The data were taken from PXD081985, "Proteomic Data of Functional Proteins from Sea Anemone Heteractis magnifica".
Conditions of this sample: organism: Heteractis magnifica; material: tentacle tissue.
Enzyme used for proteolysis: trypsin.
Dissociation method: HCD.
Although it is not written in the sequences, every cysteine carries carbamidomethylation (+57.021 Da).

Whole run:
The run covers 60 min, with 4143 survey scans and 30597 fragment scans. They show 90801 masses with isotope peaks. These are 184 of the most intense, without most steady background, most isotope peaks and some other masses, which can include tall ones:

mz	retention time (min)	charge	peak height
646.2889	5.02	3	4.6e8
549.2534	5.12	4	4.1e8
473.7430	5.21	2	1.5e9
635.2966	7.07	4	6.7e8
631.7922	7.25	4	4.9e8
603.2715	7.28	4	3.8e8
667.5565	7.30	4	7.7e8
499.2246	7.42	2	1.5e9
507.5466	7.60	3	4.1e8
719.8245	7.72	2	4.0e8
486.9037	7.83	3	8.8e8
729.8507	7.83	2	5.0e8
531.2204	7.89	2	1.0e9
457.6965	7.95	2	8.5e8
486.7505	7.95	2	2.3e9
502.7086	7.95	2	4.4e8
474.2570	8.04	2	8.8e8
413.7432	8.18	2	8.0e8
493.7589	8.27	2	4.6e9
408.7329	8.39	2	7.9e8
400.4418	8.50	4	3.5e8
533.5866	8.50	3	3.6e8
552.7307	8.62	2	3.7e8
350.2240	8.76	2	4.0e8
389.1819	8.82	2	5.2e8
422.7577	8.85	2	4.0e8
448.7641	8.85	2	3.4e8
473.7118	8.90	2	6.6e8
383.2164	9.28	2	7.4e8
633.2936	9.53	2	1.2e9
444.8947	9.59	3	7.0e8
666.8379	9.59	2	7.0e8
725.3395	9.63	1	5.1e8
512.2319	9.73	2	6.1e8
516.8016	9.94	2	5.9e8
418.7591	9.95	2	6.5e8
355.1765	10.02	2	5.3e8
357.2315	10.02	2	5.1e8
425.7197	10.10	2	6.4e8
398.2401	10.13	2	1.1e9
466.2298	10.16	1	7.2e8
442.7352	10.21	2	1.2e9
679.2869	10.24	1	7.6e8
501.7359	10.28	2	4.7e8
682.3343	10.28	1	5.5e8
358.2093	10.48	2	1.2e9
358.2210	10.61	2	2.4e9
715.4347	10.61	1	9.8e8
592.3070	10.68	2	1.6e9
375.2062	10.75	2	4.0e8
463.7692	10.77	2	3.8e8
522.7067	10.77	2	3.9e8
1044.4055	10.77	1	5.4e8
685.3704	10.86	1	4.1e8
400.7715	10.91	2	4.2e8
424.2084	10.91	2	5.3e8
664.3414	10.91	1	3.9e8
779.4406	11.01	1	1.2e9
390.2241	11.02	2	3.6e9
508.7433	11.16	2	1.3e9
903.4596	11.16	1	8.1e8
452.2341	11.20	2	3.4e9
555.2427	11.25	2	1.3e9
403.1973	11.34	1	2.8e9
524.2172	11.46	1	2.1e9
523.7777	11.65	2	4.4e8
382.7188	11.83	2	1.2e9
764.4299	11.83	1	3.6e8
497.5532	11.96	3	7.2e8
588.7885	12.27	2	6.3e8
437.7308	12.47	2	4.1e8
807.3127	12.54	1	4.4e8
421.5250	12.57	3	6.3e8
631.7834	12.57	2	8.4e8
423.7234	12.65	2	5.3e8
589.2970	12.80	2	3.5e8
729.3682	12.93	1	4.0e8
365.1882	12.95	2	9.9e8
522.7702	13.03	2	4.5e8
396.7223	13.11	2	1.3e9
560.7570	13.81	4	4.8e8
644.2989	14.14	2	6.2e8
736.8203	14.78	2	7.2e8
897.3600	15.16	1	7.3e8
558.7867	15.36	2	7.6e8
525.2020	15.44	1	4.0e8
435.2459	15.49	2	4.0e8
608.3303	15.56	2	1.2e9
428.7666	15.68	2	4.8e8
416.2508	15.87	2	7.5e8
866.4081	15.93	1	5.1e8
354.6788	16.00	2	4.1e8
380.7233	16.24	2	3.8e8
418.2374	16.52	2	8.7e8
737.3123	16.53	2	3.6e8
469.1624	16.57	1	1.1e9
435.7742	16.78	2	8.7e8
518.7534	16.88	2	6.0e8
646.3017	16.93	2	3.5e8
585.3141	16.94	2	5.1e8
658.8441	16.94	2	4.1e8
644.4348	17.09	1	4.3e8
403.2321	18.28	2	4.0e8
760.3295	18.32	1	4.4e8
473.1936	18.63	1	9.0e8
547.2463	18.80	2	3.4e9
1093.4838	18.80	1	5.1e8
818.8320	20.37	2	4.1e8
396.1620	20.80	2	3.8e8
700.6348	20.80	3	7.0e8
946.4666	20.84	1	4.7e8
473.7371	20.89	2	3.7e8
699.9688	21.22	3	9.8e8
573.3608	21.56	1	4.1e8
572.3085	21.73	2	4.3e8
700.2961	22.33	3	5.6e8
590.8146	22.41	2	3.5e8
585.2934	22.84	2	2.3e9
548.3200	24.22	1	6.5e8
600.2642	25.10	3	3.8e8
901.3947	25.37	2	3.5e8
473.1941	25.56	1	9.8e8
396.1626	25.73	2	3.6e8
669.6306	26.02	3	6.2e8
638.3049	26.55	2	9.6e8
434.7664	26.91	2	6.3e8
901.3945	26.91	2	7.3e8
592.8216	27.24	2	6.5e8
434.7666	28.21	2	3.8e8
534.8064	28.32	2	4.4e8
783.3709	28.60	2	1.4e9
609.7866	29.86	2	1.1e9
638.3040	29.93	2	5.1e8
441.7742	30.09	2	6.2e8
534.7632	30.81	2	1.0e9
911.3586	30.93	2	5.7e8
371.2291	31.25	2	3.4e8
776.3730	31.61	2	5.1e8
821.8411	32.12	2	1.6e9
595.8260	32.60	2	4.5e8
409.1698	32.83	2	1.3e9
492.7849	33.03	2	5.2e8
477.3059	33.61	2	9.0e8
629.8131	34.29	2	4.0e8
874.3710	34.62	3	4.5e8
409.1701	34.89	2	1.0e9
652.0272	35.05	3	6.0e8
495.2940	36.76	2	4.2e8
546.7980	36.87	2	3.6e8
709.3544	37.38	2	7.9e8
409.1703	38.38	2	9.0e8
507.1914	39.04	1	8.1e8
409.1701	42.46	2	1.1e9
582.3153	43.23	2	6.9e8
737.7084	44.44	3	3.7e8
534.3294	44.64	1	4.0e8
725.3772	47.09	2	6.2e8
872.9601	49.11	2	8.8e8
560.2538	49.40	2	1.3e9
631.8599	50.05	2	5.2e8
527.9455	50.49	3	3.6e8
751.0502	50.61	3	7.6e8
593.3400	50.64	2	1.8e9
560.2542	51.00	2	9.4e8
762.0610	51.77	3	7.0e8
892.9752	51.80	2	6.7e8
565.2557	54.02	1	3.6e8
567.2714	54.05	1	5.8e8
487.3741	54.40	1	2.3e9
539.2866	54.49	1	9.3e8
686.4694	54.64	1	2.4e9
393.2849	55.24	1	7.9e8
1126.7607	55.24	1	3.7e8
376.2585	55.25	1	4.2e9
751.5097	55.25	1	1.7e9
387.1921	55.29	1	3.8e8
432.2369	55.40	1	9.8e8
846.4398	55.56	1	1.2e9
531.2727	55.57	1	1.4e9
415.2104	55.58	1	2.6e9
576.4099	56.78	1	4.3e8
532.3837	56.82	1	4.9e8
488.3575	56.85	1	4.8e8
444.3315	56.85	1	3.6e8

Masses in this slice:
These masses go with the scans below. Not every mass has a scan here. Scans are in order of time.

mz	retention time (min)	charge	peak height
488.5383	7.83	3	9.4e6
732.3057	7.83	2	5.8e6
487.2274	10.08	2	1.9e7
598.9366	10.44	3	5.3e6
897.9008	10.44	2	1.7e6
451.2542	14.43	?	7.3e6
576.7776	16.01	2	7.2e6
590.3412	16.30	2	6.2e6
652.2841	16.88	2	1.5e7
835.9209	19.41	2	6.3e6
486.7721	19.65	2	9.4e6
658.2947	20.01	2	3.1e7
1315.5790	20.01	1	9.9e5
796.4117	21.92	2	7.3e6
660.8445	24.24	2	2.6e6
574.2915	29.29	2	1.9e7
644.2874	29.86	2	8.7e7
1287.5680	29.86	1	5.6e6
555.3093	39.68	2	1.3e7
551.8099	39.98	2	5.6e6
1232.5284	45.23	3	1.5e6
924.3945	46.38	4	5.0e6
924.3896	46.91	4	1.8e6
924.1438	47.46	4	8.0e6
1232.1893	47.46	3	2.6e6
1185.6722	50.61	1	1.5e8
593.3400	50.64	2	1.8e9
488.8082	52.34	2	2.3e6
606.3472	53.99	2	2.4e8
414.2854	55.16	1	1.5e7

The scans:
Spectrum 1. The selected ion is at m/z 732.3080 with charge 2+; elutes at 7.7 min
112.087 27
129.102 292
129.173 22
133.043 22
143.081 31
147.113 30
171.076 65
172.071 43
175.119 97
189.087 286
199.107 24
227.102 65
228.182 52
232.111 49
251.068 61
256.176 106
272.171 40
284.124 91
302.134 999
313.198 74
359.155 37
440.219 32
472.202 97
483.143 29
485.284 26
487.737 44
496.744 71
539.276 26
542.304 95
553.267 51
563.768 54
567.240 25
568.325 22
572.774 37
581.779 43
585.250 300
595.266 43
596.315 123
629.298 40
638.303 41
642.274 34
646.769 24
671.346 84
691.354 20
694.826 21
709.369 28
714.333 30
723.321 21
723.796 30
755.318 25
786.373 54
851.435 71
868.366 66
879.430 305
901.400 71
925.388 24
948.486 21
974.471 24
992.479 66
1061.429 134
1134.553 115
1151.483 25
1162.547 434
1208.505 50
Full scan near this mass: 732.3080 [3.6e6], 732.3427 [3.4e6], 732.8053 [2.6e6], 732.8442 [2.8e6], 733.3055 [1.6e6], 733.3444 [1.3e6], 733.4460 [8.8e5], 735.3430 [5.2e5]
Assignment: NCKCDDEGPNVR
Estimated confidence: fairly high
Also possible: n/a
Interpreted peaks: imm(R-NH3) (112.09), imm(C(cam)) (133.04), y1 (175.12), y2-H2O (256.18), y4 (485.28), y5 (542.30), y10++ (595.27), y6 (671.35), precursor-NH3++ (723.80), y7 (786.37), y8 (901.40), y9 (1061.43)

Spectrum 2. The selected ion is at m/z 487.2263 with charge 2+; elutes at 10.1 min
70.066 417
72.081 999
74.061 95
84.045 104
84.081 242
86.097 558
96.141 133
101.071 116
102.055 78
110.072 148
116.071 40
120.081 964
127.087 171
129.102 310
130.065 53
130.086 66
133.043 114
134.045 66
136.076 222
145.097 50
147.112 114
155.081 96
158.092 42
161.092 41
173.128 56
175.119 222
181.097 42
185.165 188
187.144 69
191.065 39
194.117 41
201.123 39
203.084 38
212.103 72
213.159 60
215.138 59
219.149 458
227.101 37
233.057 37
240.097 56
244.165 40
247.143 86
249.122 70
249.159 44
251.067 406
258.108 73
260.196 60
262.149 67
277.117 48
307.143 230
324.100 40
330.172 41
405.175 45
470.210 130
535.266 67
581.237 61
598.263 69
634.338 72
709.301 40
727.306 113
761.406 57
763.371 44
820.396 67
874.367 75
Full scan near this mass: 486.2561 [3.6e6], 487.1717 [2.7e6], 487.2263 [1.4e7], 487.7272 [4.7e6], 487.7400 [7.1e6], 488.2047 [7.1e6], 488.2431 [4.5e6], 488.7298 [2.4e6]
Assignment: VFEQYCK
Estimated confidence: fairly high
Also possible: n/a
Interpreted peaks: imm(V) (72.08), imm(E-H2O) (84.05), imm(K-NH3) (84.08), imm(Q) (101.07), imm(E) (102.06), imm(F) (120.08), y1-H2O (129.10), y1-NH3 (130.09), imm(C(cam)) (133.04), imm(Y) (136.08), y1 (147.11), a2 (219.15), internal EQ-H2O (240.10), b2 (247.14), internal FE-CO (249.12), internal EQ (258.11), internal FE (277.12), y2 (307.14), internal YC (324.10), internal FEQ (405.18), y3 (470.21), y4-NH3 (581.24), y4 (598.26), y5-H2O (709.30), y5 (727.31), y6 (874.37)

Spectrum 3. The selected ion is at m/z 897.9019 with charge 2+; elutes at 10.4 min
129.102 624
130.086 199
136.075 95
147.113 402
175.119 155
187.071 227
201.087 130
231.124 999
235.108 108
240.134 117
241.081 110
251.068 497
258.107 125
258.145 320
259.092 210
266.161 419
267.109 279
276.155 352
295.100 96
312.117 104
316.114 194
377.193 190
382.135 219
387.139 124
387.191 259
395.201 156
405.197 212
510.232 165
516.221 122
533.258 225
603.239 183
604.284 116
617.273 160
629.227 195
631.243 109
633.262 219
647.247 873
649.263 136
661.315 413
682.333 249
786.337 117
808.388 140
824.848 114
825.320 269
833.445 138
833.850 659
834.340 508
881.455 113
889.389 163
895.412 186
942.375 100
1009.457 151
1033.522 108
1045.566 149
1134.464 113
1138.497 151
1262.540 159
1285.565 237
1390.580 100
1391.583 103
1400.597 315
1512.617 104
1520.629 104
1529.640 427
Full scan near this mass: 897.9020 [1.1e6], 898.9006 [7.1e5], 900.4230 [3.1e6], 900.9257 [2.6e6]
Assignment: no peptide assigned

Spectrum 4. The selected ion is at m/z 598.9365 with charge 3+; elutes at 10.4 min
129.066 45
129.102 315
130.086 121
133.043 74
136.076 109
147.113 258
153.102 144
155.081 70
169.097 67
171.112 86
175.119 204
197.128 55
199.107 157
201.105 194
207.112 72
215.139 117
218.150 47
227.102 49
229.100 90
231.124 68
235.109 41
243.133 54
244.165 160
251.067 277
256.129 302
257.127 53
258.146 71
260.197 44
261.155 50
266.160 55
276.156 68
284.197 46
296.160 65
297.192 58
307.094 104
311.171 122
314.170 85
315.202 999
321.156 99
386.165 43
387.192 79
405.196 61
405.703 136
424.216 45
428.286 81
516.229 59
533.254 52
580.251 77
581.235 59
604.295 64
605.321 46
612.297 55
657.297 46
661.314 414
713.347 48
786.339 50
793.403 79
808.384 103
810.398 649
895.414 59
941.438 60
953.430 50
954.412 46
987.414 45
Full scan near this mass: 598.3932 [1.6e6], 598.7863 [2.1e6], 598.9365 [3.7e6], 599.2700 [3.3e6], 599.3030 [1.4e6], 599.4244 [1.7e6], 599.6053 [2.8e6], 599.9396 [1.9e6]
Assignment: unidentified

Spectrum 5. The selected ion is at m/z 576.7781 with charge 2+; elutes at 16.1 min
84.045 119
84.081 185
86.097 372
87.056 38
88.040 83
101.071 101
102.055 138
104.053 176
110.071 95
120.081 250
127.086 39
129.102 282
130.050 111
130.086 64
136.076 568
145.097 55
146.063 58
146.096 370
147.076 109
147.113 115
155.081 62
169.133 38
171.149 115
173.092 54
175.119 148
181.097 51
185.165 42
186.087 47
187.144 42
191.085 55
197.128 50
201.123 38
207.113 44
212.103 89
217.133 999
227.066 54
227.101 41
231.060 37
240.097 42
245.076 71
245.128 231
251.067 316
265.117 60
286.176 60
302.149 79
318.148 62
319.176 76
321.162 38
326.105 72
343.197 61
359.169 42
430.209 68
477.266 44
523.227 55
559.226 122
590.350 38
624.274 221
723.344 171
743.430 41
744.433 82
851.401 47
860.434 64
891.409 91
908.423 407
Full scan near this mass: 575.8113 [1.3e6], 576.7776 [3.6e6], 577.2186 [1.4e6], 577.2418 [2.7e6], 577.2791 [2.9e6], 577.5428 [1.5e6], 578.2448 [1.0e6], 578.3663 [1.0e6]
Assignment: [Delta:H(2)C(2)]-AFGQVTCTSR
Estimated confidence: medium
Also possible: n/a
Interpreted peaks: imm(Q-NH3) (84.05), imm(Q) (101.07), imm(F) (120.08), y1 (175.12), a2 (217.13), b2 (245.13), b3 (302.15), b4 (430.21), y4 (523.23), y5 (624.27), y6 (723.34), y7 (851.40), b8 (891.41), y8 (908.42)

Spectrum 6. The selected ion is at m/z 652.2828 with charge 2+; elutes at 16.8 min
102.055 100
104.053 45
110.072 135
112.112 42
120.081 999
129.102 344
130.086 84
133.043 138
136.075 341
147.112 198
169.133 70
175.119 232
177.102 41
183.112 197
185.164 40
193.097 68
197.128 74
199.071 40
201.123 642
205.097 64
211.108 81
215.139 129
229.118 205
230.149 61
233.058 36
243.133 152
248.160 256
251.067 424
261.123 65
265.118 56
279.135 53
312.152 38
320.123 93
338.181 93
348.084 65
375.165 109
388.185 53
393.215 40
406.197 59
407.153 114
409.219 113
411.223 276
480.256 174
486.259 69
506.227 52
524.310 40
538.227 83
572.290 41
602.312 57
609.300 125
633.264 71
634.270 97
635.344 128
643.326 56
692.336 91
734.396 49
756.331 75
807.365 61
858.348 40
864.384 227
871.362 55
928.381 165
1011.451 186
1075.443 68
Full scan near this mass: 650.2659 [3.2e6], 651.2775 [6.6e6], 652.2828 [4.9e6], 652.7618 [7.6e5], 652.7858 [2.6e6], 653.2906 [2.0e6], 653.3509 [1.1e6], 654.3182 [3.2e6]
Assignment: EVFGDM[Oxidation]EAAYR
Estimated confidence: high
Also possible: n/a
Interpreted peaks: a1 (102.06), imm(M) (104.05), imm(F) (120.08), imm(Y) (136.08), y1 (175.12), internal FG-CO (177.10), a2 (201.12), internal FG (205.10), b2-H2O (211.11), b2 (229.12), internal FGD (320.12), y2 (338.18), y3 (409.22), y4 (480.26), y9-CH4SO++ (506.23), y9++ (538.23), y5 (609.30), y6-CH4SO (692.34), y6 (756.33), y7-CH4SO (807.37), y8-CH4SO (864.38), y7 (871.36), y8 (928.38), y9-CH4SO (1011.45), y9 (1075.44)

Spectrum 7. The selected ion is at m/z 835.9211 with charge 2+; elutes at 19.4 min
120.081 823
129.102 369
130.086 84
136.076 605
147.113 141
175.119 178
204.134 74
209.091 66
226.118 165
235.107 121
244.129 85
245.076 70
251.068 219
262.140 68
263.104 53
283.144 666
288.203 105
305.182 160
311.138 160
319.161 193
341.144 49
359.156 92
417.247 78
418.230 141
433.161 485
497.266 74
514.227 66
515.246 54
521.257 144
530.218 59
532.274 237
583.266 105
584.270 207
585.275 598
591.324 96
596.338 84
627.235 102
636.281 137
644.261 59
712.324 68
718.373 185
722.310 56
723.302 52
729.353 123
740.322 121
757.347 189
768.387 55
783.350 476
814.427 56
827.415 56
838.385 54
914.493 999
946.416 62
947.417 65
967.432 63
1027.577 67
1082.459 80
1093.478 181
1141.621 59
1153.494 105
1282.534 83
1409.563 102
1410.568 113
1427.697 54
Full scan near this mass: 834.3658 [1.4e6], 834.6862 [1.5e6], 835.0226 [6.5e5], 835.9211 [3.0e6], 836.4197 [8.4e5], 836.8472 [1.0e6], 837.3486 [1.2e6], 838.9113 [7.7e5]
Assignment: none found

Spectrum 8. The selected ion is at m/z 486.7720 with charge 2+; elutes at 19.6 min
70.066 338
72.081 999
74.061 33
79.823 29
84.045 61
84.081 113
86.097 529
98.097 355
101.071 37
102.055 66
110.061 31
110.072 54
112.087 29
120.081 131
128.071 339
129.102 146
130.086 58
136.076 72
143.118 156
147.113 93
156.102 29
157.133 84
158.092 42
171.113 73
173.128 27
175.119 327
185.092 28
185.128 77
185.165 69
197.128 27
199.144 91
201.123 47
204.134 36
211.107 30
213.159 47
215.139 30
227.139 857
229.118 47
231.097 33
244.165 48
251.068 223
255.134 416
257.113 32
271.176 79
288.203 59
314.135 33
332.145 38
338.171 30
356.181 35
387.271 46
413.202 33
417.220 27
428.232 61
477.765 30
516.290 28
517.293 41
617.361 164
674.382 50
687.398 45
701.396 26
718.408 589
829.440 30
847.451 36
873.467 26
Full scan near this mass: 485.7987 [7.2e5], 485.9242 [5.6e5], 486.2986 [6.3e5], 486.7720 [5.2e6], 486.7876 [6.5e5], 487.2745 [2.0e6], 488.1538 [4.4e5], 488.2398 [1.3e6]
Assignment: [Delta:H(2)C(2)]-VETETVIR
Estimated confidence: fairly high
Also possible: n/a
Interpreted peaks: imm(V) (72.08), imm(T) (74.06), imm(E-H2O) (84.05), imm(L/I) (86.10), a1 (98.10), imm(E) (102.06), imm(R-NH3) (112.09), y1-NH3 (158.09), internal TV-CO (173.13), y1 (175.12), internal VI-CO (185.17), internal TV (201.12), internal VI (213.16), a2 (227.14), internal ET (231.10), b2 (255.13), y2-NH3 (271.18), y2 (288.20), internal TET-H2O (314.14), internal TET (332.15), b3-H2O (338.17), b3 (356.18), y3 (387.27), precursor-H2O++ (477.77), y5 (617.36), y6 (718.41), y7-H2O (829.44), y7 (847.45)

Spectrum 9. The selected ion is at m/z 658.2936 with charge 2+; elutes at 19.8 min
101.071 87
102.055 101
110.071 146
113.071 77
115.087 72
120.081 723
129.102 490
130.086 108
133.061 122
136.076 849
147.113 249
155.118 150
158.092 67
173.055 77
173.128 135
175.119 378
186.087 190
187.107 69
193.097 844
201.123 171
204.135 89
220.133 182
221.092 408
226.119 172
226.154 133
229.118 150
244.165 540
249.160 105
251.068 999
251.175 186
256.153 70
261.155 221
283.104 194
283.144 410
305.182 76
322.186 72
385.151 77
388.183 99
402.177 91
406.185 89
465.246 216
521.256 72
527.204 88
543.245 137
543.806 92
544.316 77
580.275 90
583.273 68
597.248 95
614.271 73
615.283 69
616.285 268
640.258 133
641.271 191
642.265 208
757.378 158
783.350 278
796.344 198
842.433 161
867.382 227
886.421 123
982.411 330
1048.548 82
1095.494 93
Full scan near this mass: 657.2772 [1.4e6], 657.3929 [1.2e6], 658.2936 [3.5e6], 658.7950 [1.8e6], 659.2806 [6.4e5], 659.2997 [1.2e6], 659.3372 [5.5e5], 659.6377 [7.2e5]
Assignment: GYIDASEDGFNK
Estimated confidence: high
Also possible: n/a
Interpreted peaks: imm(E) (102.06), imm(F) (120.08), y1-H2O (129.10), y1-NH3 (130.09), imm(Y) (136.08), y1 (147.11), a2 (193.10), b2 (221.09), y2 (261.16), y4 (465.25), y5 (580.28), y7 (796.34), y8 (867.38), y9 (982.41), y10 (1095.49)

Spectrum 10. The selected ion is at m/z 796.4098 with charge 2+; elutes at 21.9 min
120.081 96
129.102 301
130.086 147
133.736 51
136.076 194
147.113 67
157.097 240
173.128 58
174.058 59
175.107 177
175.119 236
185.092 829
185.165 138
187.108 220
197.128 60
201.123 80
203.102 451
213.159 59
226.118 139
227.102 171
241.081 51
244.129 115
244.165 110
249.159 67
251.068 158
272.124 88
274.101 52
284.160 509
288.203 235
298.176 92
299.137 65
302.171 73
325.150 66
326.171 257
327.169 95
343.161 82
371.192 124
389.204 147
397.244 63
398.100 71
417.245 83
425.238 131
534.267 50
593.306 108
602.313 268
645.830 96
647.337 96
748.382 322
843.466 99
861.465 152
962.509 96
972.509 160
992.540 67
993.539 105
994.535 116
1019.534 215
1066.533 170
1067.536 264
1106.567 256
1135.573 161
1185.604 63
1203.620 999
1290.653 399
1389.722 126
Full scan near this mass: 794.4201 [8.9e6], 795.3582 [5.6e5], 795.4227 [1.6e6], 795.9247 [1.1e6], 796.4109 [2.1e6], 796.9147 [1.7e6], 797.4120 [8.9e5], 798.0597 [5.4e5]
Assignment: TTVSPSGTITTEEIR
Estimated confidence: high
Also possible: n/a
Interpreted peaks: internal TV-CO (173.13), a2 (175.11), y1 (175.12), b2-H2O (185.09), internal VS (187.11), internal TV (201.12), b2 (203.10), internal SPS (272.12), b3-H2O (284.16), y2 (288.20), b3 (302.17), internal PSGT (343.16), b4-H2O (371.19), b4 (389.20), y3 (417.25), y11-H2O++ (593.31), y11++ (602.31), y12++ (645.83), y5 (647.34), y6 (748.38), y7 (861.47), y8 (962.51), y9 (1019.53), y10 (1106.57), y11-H2O (1185.60), y11 (1203.62), y12 (1290.65), y13 (1389.72)

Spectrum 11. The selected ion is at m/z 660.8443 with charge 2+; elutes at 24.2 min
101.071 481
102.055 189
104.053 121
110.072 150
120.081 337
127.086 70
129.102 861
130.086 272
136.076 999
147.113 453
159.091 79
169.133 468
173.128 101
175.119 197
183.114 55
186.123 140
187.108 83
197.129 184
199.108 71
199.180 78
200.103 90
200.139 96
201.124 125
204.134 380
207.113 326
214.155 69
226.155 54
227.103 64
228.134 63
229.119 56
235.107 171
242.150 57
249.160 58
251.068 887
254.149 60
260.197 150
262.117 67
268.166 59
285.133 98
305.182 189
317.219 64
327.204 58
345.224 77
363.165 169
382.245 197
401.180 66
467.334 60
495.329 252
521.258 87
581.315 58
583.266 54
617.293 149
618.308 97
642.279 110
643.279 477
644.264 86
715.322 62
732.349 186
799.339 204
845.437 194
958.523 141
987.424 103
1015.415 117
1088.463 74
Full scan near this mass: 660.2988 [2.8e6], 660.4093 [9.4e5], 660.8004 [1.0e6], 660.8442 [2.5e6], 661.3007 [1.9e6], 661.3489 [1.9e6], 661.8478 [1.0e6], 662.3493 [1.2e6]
Assignment: YAQLLNNEDLK
Estimated confidence: high
Also possible: n/a
Interpreted peaks: imm(Q) (101.07), imm(E) (102.06), y1-H2O (129.10), y1-NH3 (130.09), imm(Y) (136.08), y1 (147.11), a2 (207.11), b2 (235.11), y2 (260.20), b3 (363.17), y5 (618.31), y6-NH3 (715.32), y6 (732.35), y7 (845.44), y8 (958.52)

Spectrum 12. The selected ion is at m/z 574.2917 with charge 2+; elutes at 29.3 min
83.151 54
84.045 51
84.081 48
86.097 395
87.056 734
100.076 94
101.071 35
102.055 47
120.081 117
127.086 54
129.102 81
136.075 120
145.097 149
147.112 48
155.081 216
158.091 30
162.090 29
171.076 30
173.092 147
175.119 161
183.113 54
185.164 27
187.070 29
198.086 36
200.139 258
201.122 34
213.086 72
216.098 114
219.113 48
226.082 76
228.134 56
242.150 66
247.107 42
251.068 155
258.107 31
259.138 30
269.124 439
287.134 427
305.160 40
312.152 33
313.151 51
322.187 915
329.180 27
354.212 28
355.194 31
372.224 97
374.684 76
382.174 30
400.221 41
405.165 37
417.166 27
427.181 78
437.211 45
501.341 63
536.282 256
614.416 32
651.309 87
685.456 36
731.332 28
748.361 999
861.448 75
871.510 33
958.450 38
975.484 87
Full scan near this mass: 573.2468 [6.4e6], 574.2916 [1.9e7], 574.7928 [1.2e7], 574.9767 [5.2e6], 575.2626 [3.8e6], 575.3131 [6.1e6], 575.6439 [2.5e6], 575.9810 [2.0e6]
Assignment: ATNLPDVDFR
Estimated confidence: high
Also possible: n/a
Interpreted peaks: imm(L/I) (86.10), imm(N) (87.06), imm(F) (120.08), a2 (145.10), b2-H2O (155.08), y1-NH3 (158.09), b2 (173.09), y1 (175.12), internal TN-H2O (198.09), internal NL-CO (200.14), internal PD (213.09), internal TN (216.10), internal NL (228.13), a3 (259.14), b3-H2O (269.12), b3 (287.13), y2-NH3 (305.16), internal PDV (312.15), y2 (322.19), internal TNL (329.18), a4 (372.22), y6++ (374.68), b4 (400.22), internal PDVD (427.18), y3 (437.21), y4 (536.28), y5 (651.31), y6-NH3 (731.33), y6 (748.36), y7 (861.45), y8 (975.48)

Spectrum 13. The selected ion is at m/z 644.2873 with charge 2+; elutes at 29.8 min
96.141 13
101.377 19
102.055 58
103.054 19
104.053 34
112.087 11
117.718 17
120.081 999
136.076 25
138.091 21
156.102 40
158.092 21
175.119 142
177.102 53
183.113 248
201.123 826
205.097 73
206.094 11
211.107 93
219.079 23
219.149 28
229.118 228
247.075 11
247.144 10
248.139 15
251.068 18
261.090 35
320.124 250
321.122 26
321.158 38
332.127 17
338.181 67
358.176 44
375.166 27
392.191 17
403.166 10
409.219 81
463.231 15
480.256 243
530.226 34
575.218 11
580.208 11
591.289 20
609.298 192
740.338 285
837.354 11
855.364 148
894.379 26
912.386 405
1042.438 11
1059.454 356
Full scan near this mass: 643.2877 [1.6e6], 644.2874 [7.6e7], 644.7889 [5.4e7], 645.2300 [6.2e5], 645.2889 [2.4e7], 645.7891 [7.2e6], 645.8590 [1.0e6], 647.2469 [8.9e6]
Relative to scan 6, this peptide measures about 15.99 Da lighter. Shared peaks include that scan's b2, y1, y2, y3, y4 and y5. Shifted by that mass, divided by the ion's charge: scan 6's y6 to 740.34, y7 to 855.36, y8 to 912.39, y9 to 1059.45, y9++ to 530.23.
Assignment: EVFGDMEAAYR
Estimated confidence: high
Also possible: n/a
Interpreted peaks: a1 (102.06), imm(M) (104.05), imm(R-NH3) (112.09), imm(F) (120.08), imm(Y) (136.08), y1-NH3 (158.09), y1 (175.12), internal FG-CO (177.10), a2 (201.12), internal FG (205.10), b2-H2O (211.11), internal DM-CO (219.08), internal VF-CO (219.15), b2 (229.12), internal DM (247.08), internal VF (247.14), internal ME (261.09), internal FGD (320.12), y2-NH3 (321.16), internal MEA (332.13), y2 (338.18), b3-H2O (358.18), y3-NH3 (392.19), internal MEAA (403.17), y3 (409.22), y4-NH3 (463.23), y4 (480.26), y9++ (530.23), y5-H2O (591.29), y5 (609.30), y6 (740.34), y7-H2O (837.35), y7 (855.36), y8-H2O (894.38), y8 (912.39), y9 (1059.45)

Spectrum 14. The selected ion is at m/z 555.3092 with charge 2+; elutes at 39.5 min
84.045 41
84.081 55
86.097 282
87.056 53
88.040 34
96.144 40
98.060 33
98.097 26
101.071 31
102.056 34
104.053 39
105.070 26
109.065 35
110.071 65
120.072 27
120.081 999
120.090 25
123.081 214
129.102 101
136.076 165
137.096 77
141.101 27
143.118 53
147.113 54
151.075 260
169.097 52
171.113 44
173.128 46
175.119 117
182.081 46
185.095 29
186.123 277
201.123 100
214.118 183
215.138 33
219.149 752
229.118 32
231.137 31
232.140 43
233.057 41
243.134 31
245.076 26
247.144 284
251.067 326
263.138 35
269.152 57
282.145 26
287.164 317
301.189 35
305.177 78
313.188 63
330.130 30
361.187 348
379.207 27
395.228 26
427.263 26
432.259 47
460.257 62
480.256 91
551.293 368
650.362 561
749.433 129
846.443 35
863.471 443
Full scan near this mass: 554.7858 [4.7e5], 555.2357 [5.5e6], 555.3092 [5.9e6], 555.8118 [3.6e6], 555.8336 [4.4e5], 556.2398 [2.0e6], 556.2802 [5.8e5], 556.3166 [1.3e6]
Assignment: FVNVVATFGR
Estimated confidence: high
Also possible: n/a
Interpreted peaks: imm(N) (87.06), imm(F) (120.08), internal VA-CO (143.12), internal VA (171.11), y1 (175.12), internal VN-CO (186.12), internal VN (214.12), a2 (219.15), y2 (232.14), b2 (247.14), internal VNV (313.19), b3 (361.19), y3 (379.21), a4 (432.26), b4 (460.26), y4 (480.26), y5 (551.29), y6 (650.36), y7 (749.43), y8-NH3 (846.44), y8 (863.47)

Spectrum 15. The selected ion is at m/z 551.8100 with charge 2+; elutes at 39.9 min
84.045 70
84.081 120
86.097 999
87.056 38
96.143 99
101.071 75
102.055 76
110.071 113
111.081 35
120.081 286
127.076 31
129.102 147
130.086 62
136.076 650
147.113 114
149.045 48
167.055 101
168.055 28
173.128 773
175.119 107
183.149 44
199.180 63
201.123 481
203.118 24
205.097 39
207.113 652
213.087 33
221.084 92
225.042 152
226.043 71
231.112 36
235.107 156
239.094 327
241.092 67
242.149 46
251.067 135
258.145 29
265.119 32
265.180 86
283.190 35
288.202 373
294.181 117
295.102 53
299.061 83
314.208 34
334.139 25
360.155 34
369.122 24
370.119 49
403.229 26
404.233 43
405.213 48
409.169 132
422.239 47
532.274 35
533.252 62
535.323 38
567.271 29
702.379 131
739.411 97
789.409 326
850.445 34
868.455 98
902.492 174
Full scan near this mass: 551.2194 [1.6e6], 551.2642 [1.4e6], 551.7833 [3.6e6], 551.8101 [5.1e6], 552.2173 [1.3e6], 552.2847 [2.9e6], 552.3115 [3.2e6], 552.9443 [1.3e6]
Assignment: SIISGIEDIR
Estimated confidence: high
Also possible: n/a
Interpreted peaks: imm(E-H2O) (84.05), imm(L/I) (86.10), imm(E) (102.06), a2 (173.13), y1 (175.12), b2 (201.12), internal ISG (258.15), y2 (288.20), b3 (314.21), y3 (403.23), y4 (532.27), y6 (702.38), y7 (789.41), y8 (902.49)

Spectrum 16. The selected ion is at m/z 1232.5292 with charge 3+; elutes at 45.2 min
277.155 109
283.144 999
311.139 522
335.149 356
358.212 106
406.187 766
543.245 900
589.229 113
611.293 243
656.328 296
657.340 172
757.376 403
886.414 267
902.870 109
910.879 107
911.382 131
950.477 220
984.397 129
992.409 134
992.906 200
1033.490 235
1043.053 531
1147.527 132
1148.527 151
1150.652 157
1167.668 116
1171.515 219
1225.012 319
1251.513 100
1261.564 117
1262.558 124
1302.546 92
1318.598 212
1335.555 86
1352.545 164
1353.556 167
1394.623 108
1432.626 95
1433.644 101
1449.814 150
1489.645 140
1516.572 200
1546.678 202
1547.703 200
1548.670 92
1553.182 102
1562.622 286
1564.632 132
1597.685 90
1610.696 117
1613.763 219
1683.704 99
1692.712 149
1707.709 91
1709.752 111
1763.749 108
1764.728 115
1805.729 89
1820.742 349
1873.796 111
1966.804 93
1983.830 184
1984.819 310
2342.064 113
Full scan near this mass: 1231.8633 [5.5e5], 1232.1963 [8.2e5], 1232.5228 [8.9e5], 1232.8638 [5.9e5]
Assignment: FYYDSETGKCTPFIYGGCGGNGNNFETLHACR at M+3
Estimated confidence: fairly high
Also possible: n/a
Interpreted peaks: internal IY (277.16), a2 (283.14), b2 (311.14), y2 (335.15), internal PFI (358.21), y3 (406.19), y4 (543.25), b4 (589.23), y5 (656.33), y6 (757.38), y7 (886.41), y17++ (910.88), y17++ isotope (911.38), y18++ (992.41), y18++ isotope (992.91), y8 (1033.49), y9 (1147.53), y9 isotope (1148.53), y10 (1261.56), y10 isotope (1262.56), y11 (1318.60), b11 (1352.55), b11 isotope (1353.56), y12 (1432.63), y13 (1489.65), y14 (1546.68), b14-NH3 (1692.71), b14 (1709.75), y16 (1763.75), y31-NH3++ (1764.73), y17 (1820.74), y18-NH3 (1966.80), y18 (1983.83), y18 isotope (1984.82)

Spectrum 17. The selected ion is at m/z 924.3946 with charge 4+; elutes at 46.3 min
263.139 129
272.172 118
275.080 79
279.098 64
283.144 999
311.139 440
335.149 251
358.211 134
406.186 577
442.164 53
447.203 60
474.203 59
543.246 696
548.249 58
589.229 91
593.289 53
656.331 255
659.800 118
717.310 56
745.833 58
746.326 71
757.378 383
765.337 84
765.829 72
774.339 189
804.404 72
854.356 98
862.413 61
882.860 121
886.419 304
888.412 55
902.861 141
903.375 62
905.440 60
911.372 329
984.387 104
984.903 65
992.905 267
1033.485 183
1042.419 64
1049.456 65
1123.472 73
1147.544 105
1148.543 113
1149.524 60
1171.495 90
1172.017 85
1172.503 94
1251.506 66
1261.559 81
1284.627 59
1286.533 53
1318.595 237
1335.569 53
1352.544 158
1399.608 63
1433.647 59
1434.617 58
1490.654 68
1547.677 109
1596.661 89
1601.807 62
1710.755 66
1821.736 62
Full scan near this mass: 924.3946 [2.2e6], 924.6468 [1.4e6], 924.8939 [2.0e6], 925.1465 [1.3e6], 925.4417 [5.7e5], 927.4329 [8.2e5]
Assignment: FYYDSETGKCTPFIYGGCGGN[Deamidated]GNNFETLHACR at M+1
Estimated confidence: fairly high
Also possible: n/a
Interpreted peaks: internal GGC (275.08), internal YD (279.10), a2 (283.14), b2 (311.14), y2 (335.15), internal PFI (358.21), y3 (406.19), internal YYD (442.16), internal TGKC (447.20), b3 (474.20), y4 (543.25), b4 (589.23), y5 (656.33), y11++ (659.80), y12++ (717.31), y13++ (745.83), y6 (757.38), y14-H2O++ (765.34), y14-NH3++ (765.83), y14++ (774.34), y15++ (854.36), y16++ (882.86), y7 (886.42), y17-NH3++ (902.86), y17++ (911.37), y18-NH3++ (984.39), y18++ (992.91), y8 (1033.49), y19++ (1049.46), y9 (1147.54), y9 isotope (1148.54), y21++ (1171.50), b10 (1251.51), y10 (1261.56), y11 (1318.60), b11 (1352.54), y12 (1433.65), y13 (1490.65), y14 (1547.68), b13 (1596.66), y17 (1821.74)

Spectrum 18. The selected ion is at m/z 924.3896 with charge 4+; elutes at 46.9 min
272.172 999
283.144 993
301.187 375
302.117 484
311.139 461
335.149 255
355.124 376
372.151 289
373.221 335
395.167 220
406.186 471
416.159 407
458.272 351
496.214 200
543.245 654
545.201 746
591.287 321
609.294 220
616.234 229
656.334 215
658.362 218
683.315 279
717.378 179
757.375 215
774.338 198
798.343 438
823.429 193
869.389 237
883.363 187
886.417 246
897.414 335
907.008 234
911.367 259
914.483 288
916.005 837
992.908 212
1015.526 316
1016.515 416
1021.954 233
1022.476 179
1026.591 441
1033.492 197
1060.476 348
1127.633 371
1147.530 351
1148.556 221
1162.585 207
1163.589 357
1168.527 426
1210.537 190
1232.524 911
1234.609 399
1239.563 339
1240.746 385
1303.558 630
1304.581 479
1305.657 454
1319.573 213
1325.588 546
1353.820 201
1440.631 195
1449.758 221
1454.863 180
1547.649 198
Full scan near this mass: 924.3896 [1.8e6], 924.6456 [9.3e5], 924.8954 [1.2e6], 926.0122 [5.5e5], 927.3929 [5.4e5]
Assignment: FYYDSETGKCTPFIYGGCGGNGN[Deamidated]NFETLHACR at M+1
Estimated confidence: medium
Also possible: FYYDSETGKCTPFIYGGCGGN[Deamidated]GNNFETLHACR at M+1 [very low]
Interpreted peaks, taking the likeliest candidate: a2 (283.14), b2 (311.14), y2 (335.15), y3 (406.19), y4 (543.25), y5 (656.33), y6 (757.38), y14++ (774.34), y7-NH3 (869.39), y7 (886.42), y17++ (911.37), y18++ (992.91), y8 (1033.49), y9 (1147.53), y11 (1319.57), y14 (1547.65)

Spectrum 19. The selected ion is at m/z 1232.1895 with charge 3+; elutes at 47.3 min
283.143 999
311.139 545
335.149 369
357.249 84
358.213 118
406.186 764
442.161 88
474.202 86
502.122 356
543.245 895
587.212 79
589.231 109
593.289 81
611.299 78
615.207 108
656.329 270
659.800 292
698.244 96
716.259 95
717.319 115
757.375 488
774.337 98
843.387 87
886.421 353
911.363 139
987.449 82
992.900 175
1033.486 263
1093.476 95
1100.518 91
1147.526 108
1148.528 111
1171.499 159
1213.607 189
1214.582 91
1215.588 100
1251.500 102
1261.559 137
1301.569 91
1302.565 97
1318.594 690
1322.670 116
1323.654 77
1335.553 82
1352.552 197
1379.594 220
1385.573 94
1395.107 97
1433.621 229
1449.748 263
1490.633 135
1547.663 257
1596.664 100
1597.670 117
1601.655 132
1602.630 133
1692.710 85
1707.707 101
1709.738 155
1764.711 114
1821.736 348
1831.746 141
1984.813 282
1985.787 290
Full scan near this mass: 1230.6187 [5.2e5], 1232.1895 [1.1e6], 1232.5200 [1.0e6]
Assignment: FYYDSETGKCTPFIYGGCGGN[Deamidated]GNNFETLHACR at M+1
Estimated confidence: fairly high
Also possible: n/a
Interpreted peaks: a2 (283.14), b2 (311.14), y2 (335.15), internal PFI (358.21), y3 (406.19), internal YYD (442.16), b3 (474.20), y4 (543.25), b4 (589.23), y5 (656.33), y11++ (659.80), y12++ (717.32), y6 (757.38), y14++ (774.34), y7 (886.42), y17++ (911.36), y18++ (992.90), y8 (1033.49), y9 (1147.53), y9 isotope (1148.53), y21++ (1171.50), b10 (1251.50), y10 (1261.56), y11-NH3 (1301.57), y11-NH3 isotope (1302.57), y11 (1318.59), b11 (1352.55), y12 (1433.62), y13 (1490.63), y14 (1547.66), b13 (1596.66), b13 isotope (1597.67), y29-H2O++ (1601.66), b14-NH3 (1692.71), y15 (1707.71), b14 (1709.74), y16 (1764.71), y17 (1821.74), y18 (1984.81)

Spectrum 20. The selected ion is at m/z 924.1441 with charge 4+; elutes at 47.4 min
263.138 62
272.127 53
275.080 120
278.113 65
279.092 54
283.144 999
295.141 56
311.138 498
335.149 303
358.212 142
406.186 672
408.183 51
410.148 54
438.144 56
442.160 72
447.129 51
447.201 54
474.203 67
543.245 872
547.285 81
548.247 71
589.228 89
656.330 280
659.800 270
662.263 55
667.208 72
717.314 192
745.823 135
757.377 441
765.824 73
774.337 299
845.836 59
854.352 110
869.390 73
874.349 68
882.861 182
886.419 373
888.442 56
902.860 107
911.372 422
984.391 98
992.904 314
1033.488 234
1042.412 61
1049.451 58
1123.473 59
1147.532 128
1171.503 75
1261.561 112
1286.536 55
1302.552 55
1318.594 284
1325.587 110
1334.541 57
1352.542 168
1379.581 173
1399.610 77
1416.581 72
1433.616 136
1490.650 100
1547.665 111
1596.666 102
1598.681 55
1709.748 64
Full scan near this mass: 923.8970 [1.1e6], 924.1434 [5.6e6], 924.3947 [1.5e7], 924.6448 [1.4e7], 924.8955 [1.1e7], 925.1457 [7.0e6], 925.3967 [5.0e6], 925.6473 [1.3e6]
Assignment: FYYDSETGKCTPFIYGGCGGN[Deamidated]GNNFETLHACR
Estimated confidence: high
Also possible: n/a
Interpreted peaks: y4++ (272.13), internal GGC (275.08), internal YGG (278.11), a2 (283.14), b2 (311.14), y2 (335.15), internal PFI (358.21), y3 (406.19), internal YGGC (438.14), internal YYD (442.16), internal TGKC (447.20), b3 (474.20), y4 (543.25), b4 (589.23), y5 (656.33), y11++ (659.80), y12++ (717.31), y13++ (745.82), y6 (757.38), y14-NH3++ (765.82), y14++ (774.34), y15-NH3++ (845.84), y15++ (854.35), y7-NH3 (869.39), y16-NH3++ (874.35), y16++ (882.86), y7 (886.42), y17-NH3++ (902.86), y17++ (911.37), y18-NH3++ (984.39), y18++ (992.90), y8 (1033.49), y19++ (1049.45), y9 (1147.53), y21++ (1171.50), y10 (1261.56), y11 (1318.59), b11-H2O (1334.54), b11 (1352.54), y12 (1433.62), y13 (1490.65), y14 (1547.67), b13 (1596.67), b14 (1709.75)

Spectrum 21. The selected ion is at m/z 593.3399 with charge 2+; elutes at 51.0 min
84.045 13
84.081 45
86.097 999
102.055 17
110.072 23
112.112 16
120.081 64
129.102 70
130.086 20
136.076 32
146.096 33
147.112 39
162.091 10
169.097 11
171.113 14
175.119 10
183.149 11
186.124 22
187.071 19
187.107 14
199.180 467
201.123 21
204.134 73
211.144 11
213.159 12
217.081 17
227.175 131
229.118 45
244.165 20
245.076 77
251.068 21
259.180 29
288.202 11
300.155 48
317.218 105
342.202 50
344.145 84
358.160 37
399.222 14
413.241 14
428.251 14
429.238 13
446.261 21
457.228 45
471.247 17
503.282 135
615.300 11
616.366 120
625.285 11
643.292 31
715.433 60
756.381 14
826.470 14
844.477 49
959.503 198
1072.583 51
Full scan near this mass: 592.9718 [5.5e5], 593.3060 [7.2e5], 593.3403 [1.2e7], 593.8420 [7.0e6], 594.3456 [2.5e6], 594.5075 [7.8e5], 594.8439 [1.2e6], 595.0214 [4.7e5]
Assignment: ILDEVLGELGK
Estimated confidence: high
Also possible: n/a
Interpreted peaks: imm(E-H2O) (84.05), imm(K-NH3) (84.08), imm(L/I) (86.10), imm(E) (102.06), y1-H2O (129.10), y1-NH3 (130.09), y1 (147.11), internal LG (171.11), y2-H2O (186.12), internal GE (187.07), y2-NH3 (187.11), a2 (199.18), internal LD-CO (201.12), y2 (204.13), internal VL (213.16), internal DE-CO (217.08), b2 (227.18), internal LD (229.12), internal DE (245.08), internal LGE (300.16), y3 (317.22), b3 (342.20), internal DEV (344.15), internal LDE (358.16), internal EVLG (399.22), internal LGEL (413.24), y4-H2O (428.25), y4-NH3 (429.24), y4 (446.26), internal LDEV (457.23), b4 (471.25), y5 (503.28), y6 (616.37), y7 (715.43), y8-H2O (826.47), y8 (844.48), y9 (959.50), y10 (1072.58)

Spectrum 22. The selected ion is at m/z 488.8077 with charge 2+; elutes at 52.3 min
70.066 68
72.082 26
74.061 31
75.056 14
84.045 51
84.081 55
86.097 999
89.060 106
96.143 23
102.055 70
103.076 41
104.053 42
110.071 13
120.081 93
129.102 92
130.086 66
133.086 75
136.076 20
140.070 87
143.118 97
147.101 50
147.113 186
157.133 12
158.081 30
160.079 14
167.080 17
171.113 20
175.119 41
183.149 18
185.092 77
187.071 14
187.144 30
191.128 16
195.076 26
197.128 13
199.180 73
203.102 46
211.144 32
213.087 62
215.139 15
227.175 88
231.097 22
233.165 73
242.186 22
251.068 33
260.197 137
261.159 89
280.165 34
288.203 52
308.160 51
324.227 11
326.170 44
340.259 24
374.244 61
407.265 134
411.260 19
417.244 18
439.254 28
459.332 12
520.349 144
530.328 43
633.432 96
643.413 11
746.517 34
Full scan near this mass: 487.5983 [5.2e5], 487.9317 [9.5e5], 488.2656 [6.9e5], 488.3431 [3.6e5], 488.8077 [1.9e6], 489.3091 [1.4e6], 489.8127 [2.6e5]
Assignment: ETLILFLK
Estimated confidence: low
Also possible: ETLLLFLK [low]
Leucine and isoleucine cannot be told apart here.
Interpreted peaks, taking the likeliest candidate: imm(T) (74.06), imm(E-H2O) (84.05), imm(K-NH3) (84.08), imm(L/I) (86.10), a1 (102.06), imm(F) (120.08), y1-H2O (129.10), y1-NH3 (130.09), y1 (147.11), internal TL-CO (187.14), internal TL-H2O (197.13), internal LI-CO (199.18), a2 (203.10), b2-H2O (213.09), internal TL (215.14), internal LI (227.18), b2 (231.10), internal LF-CO (233.17), y2-H2O (242.19), y2 (260.20), internal LF (261.16), b3-H2O (326.17), internal LIL (340.26), internal ILF (374.24), y3 (407.27), b4-H2O (439.25), y4 (520.35), y5 (633.43), y6 (746.52)

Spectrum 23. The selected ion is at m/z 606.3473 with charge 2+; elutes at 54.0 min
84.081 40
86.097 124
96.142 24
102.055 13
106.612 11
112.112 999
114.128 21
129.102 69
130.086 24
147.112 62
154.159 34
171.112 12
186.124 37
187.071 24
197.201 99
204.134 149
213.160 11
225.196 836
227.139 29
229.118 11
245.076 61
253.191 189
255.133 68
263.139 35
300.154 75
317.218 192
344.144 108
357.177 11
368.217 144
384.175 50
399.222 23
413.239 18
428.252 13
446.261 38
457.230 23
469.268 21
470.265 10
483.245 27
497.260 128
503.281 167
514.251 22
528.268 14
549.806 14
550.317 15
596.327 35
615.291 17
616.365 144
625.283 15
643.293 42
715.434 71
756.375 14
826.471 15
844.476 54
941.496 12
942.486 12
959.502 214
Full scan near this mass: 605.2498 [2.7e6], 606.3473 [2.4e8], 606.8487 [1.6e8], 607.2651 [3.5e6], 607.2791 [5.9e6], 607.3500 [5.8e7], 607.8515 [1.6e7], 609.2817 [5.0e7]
Relative to scan 21, the neutral mass is about 26.01 Da heavier. Shared peaks include scan 21's y2, y3, y4, y5, y6, y7, y8 and y9. Moved by the same mass: that scan's b2 to 253.19, b3 to 368.22, b4 to 497.26.
Assignment: [Delta:H(2)C(2)]-ILDEVLGELGK
Estimated confidence: medium
Also possible: n/a
Interpreted peaks: imm(K-NH3) (84.08), imm(L/I) (86.10), imm(E) (102.06), a1 (112.11), y1-H2O (129.10), y1-NH3 (130.09), y1 (147.11), internal LG (171.11), y2-H2O (186.12), internal GE (187.07), y2 (204.13), internal VL (213.16), a2 (225.20), internal LD (229.12), internal DE (245.08), b2 (253.19), internal LGE (300.15), y3 (317.22), internal DEV (344.14), internal GELG (357.18), b3 (368.22), internal EVLG (399.22), internal LGEL (413.24), y4-H2O (428.25), y4 (446.26), internal LDEV (457.23), a4 (469.27), b4 (497.26), y5 (503.28), b5 (596.33), y6 (616.37), y7 (715.43), y8-H2O (826.47), y8 (844.48), y9-H2O (941.50), y9 (959.50)

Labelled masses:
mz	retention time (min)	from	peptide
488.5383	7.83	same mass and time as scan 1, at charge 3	NCKCDDEGPNVR
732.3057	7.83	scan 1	NCKCDDEGPNVR
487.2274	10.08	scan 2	VFEQYCK
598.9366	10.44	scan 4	unknown
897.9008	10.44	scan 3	unknown
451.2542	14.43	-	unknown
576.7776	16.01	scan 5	[Delta:H(2)C(2)]-AFGQVTCTSR (uncertain)
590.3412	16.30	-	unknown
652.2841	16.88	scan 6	EVFGDM[Oxidation]EAAYR
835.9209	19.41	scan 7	unknown
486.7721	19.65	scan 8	[Delta:H(2)C(2)]-VETETVIR
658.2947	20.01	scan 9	GYIDASEDGFNK
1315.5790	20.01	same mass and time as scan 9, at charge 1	GYIDASEDGFNK
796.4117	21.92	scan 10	TTVSPSGTITTEEIR
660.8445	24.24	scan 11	YAQLLNNEDLK
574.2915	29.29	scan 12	ATNLPDVDFR
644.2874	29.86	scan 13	EVFGDMEAAYR
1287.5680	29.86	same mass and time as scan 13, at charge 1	EVFGDMEAAYR
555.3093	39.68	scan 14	FVNVVATFGR
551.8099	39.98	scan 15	SIISGIEDIR
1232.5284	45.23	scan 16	FYYDSETGKCTPFIYGGCGGNGNNFETLHACR at M+3
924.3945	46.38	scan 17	FYYDSETGKCTPFIYGGCGGN[Deamidated]GNNFETLHACR at M+1
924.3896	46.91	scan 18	FYYDSETGKCTPFIYGGCGGNGN[Deamidated]NFETLHACR at M+1 (uncertain)
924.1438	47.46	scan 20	FYYDSETGKCTPFIYGGCGGN[Deamidated]GNNFETLHACR
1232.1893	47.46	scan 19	FYYDSETGKCTPFIYGGCGGN[Deamidated]GNNFETLHACR at M+1
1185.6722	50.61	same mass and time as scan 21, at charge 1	ILDEVLGELGK
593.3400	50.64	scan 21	ILDEVLGELGK
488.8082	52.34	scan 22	ETLILFLK (I or L uncertain)
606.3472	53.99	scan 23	[Delta:H(2)C(2)]-ILDEVLGELGK (uncertain)
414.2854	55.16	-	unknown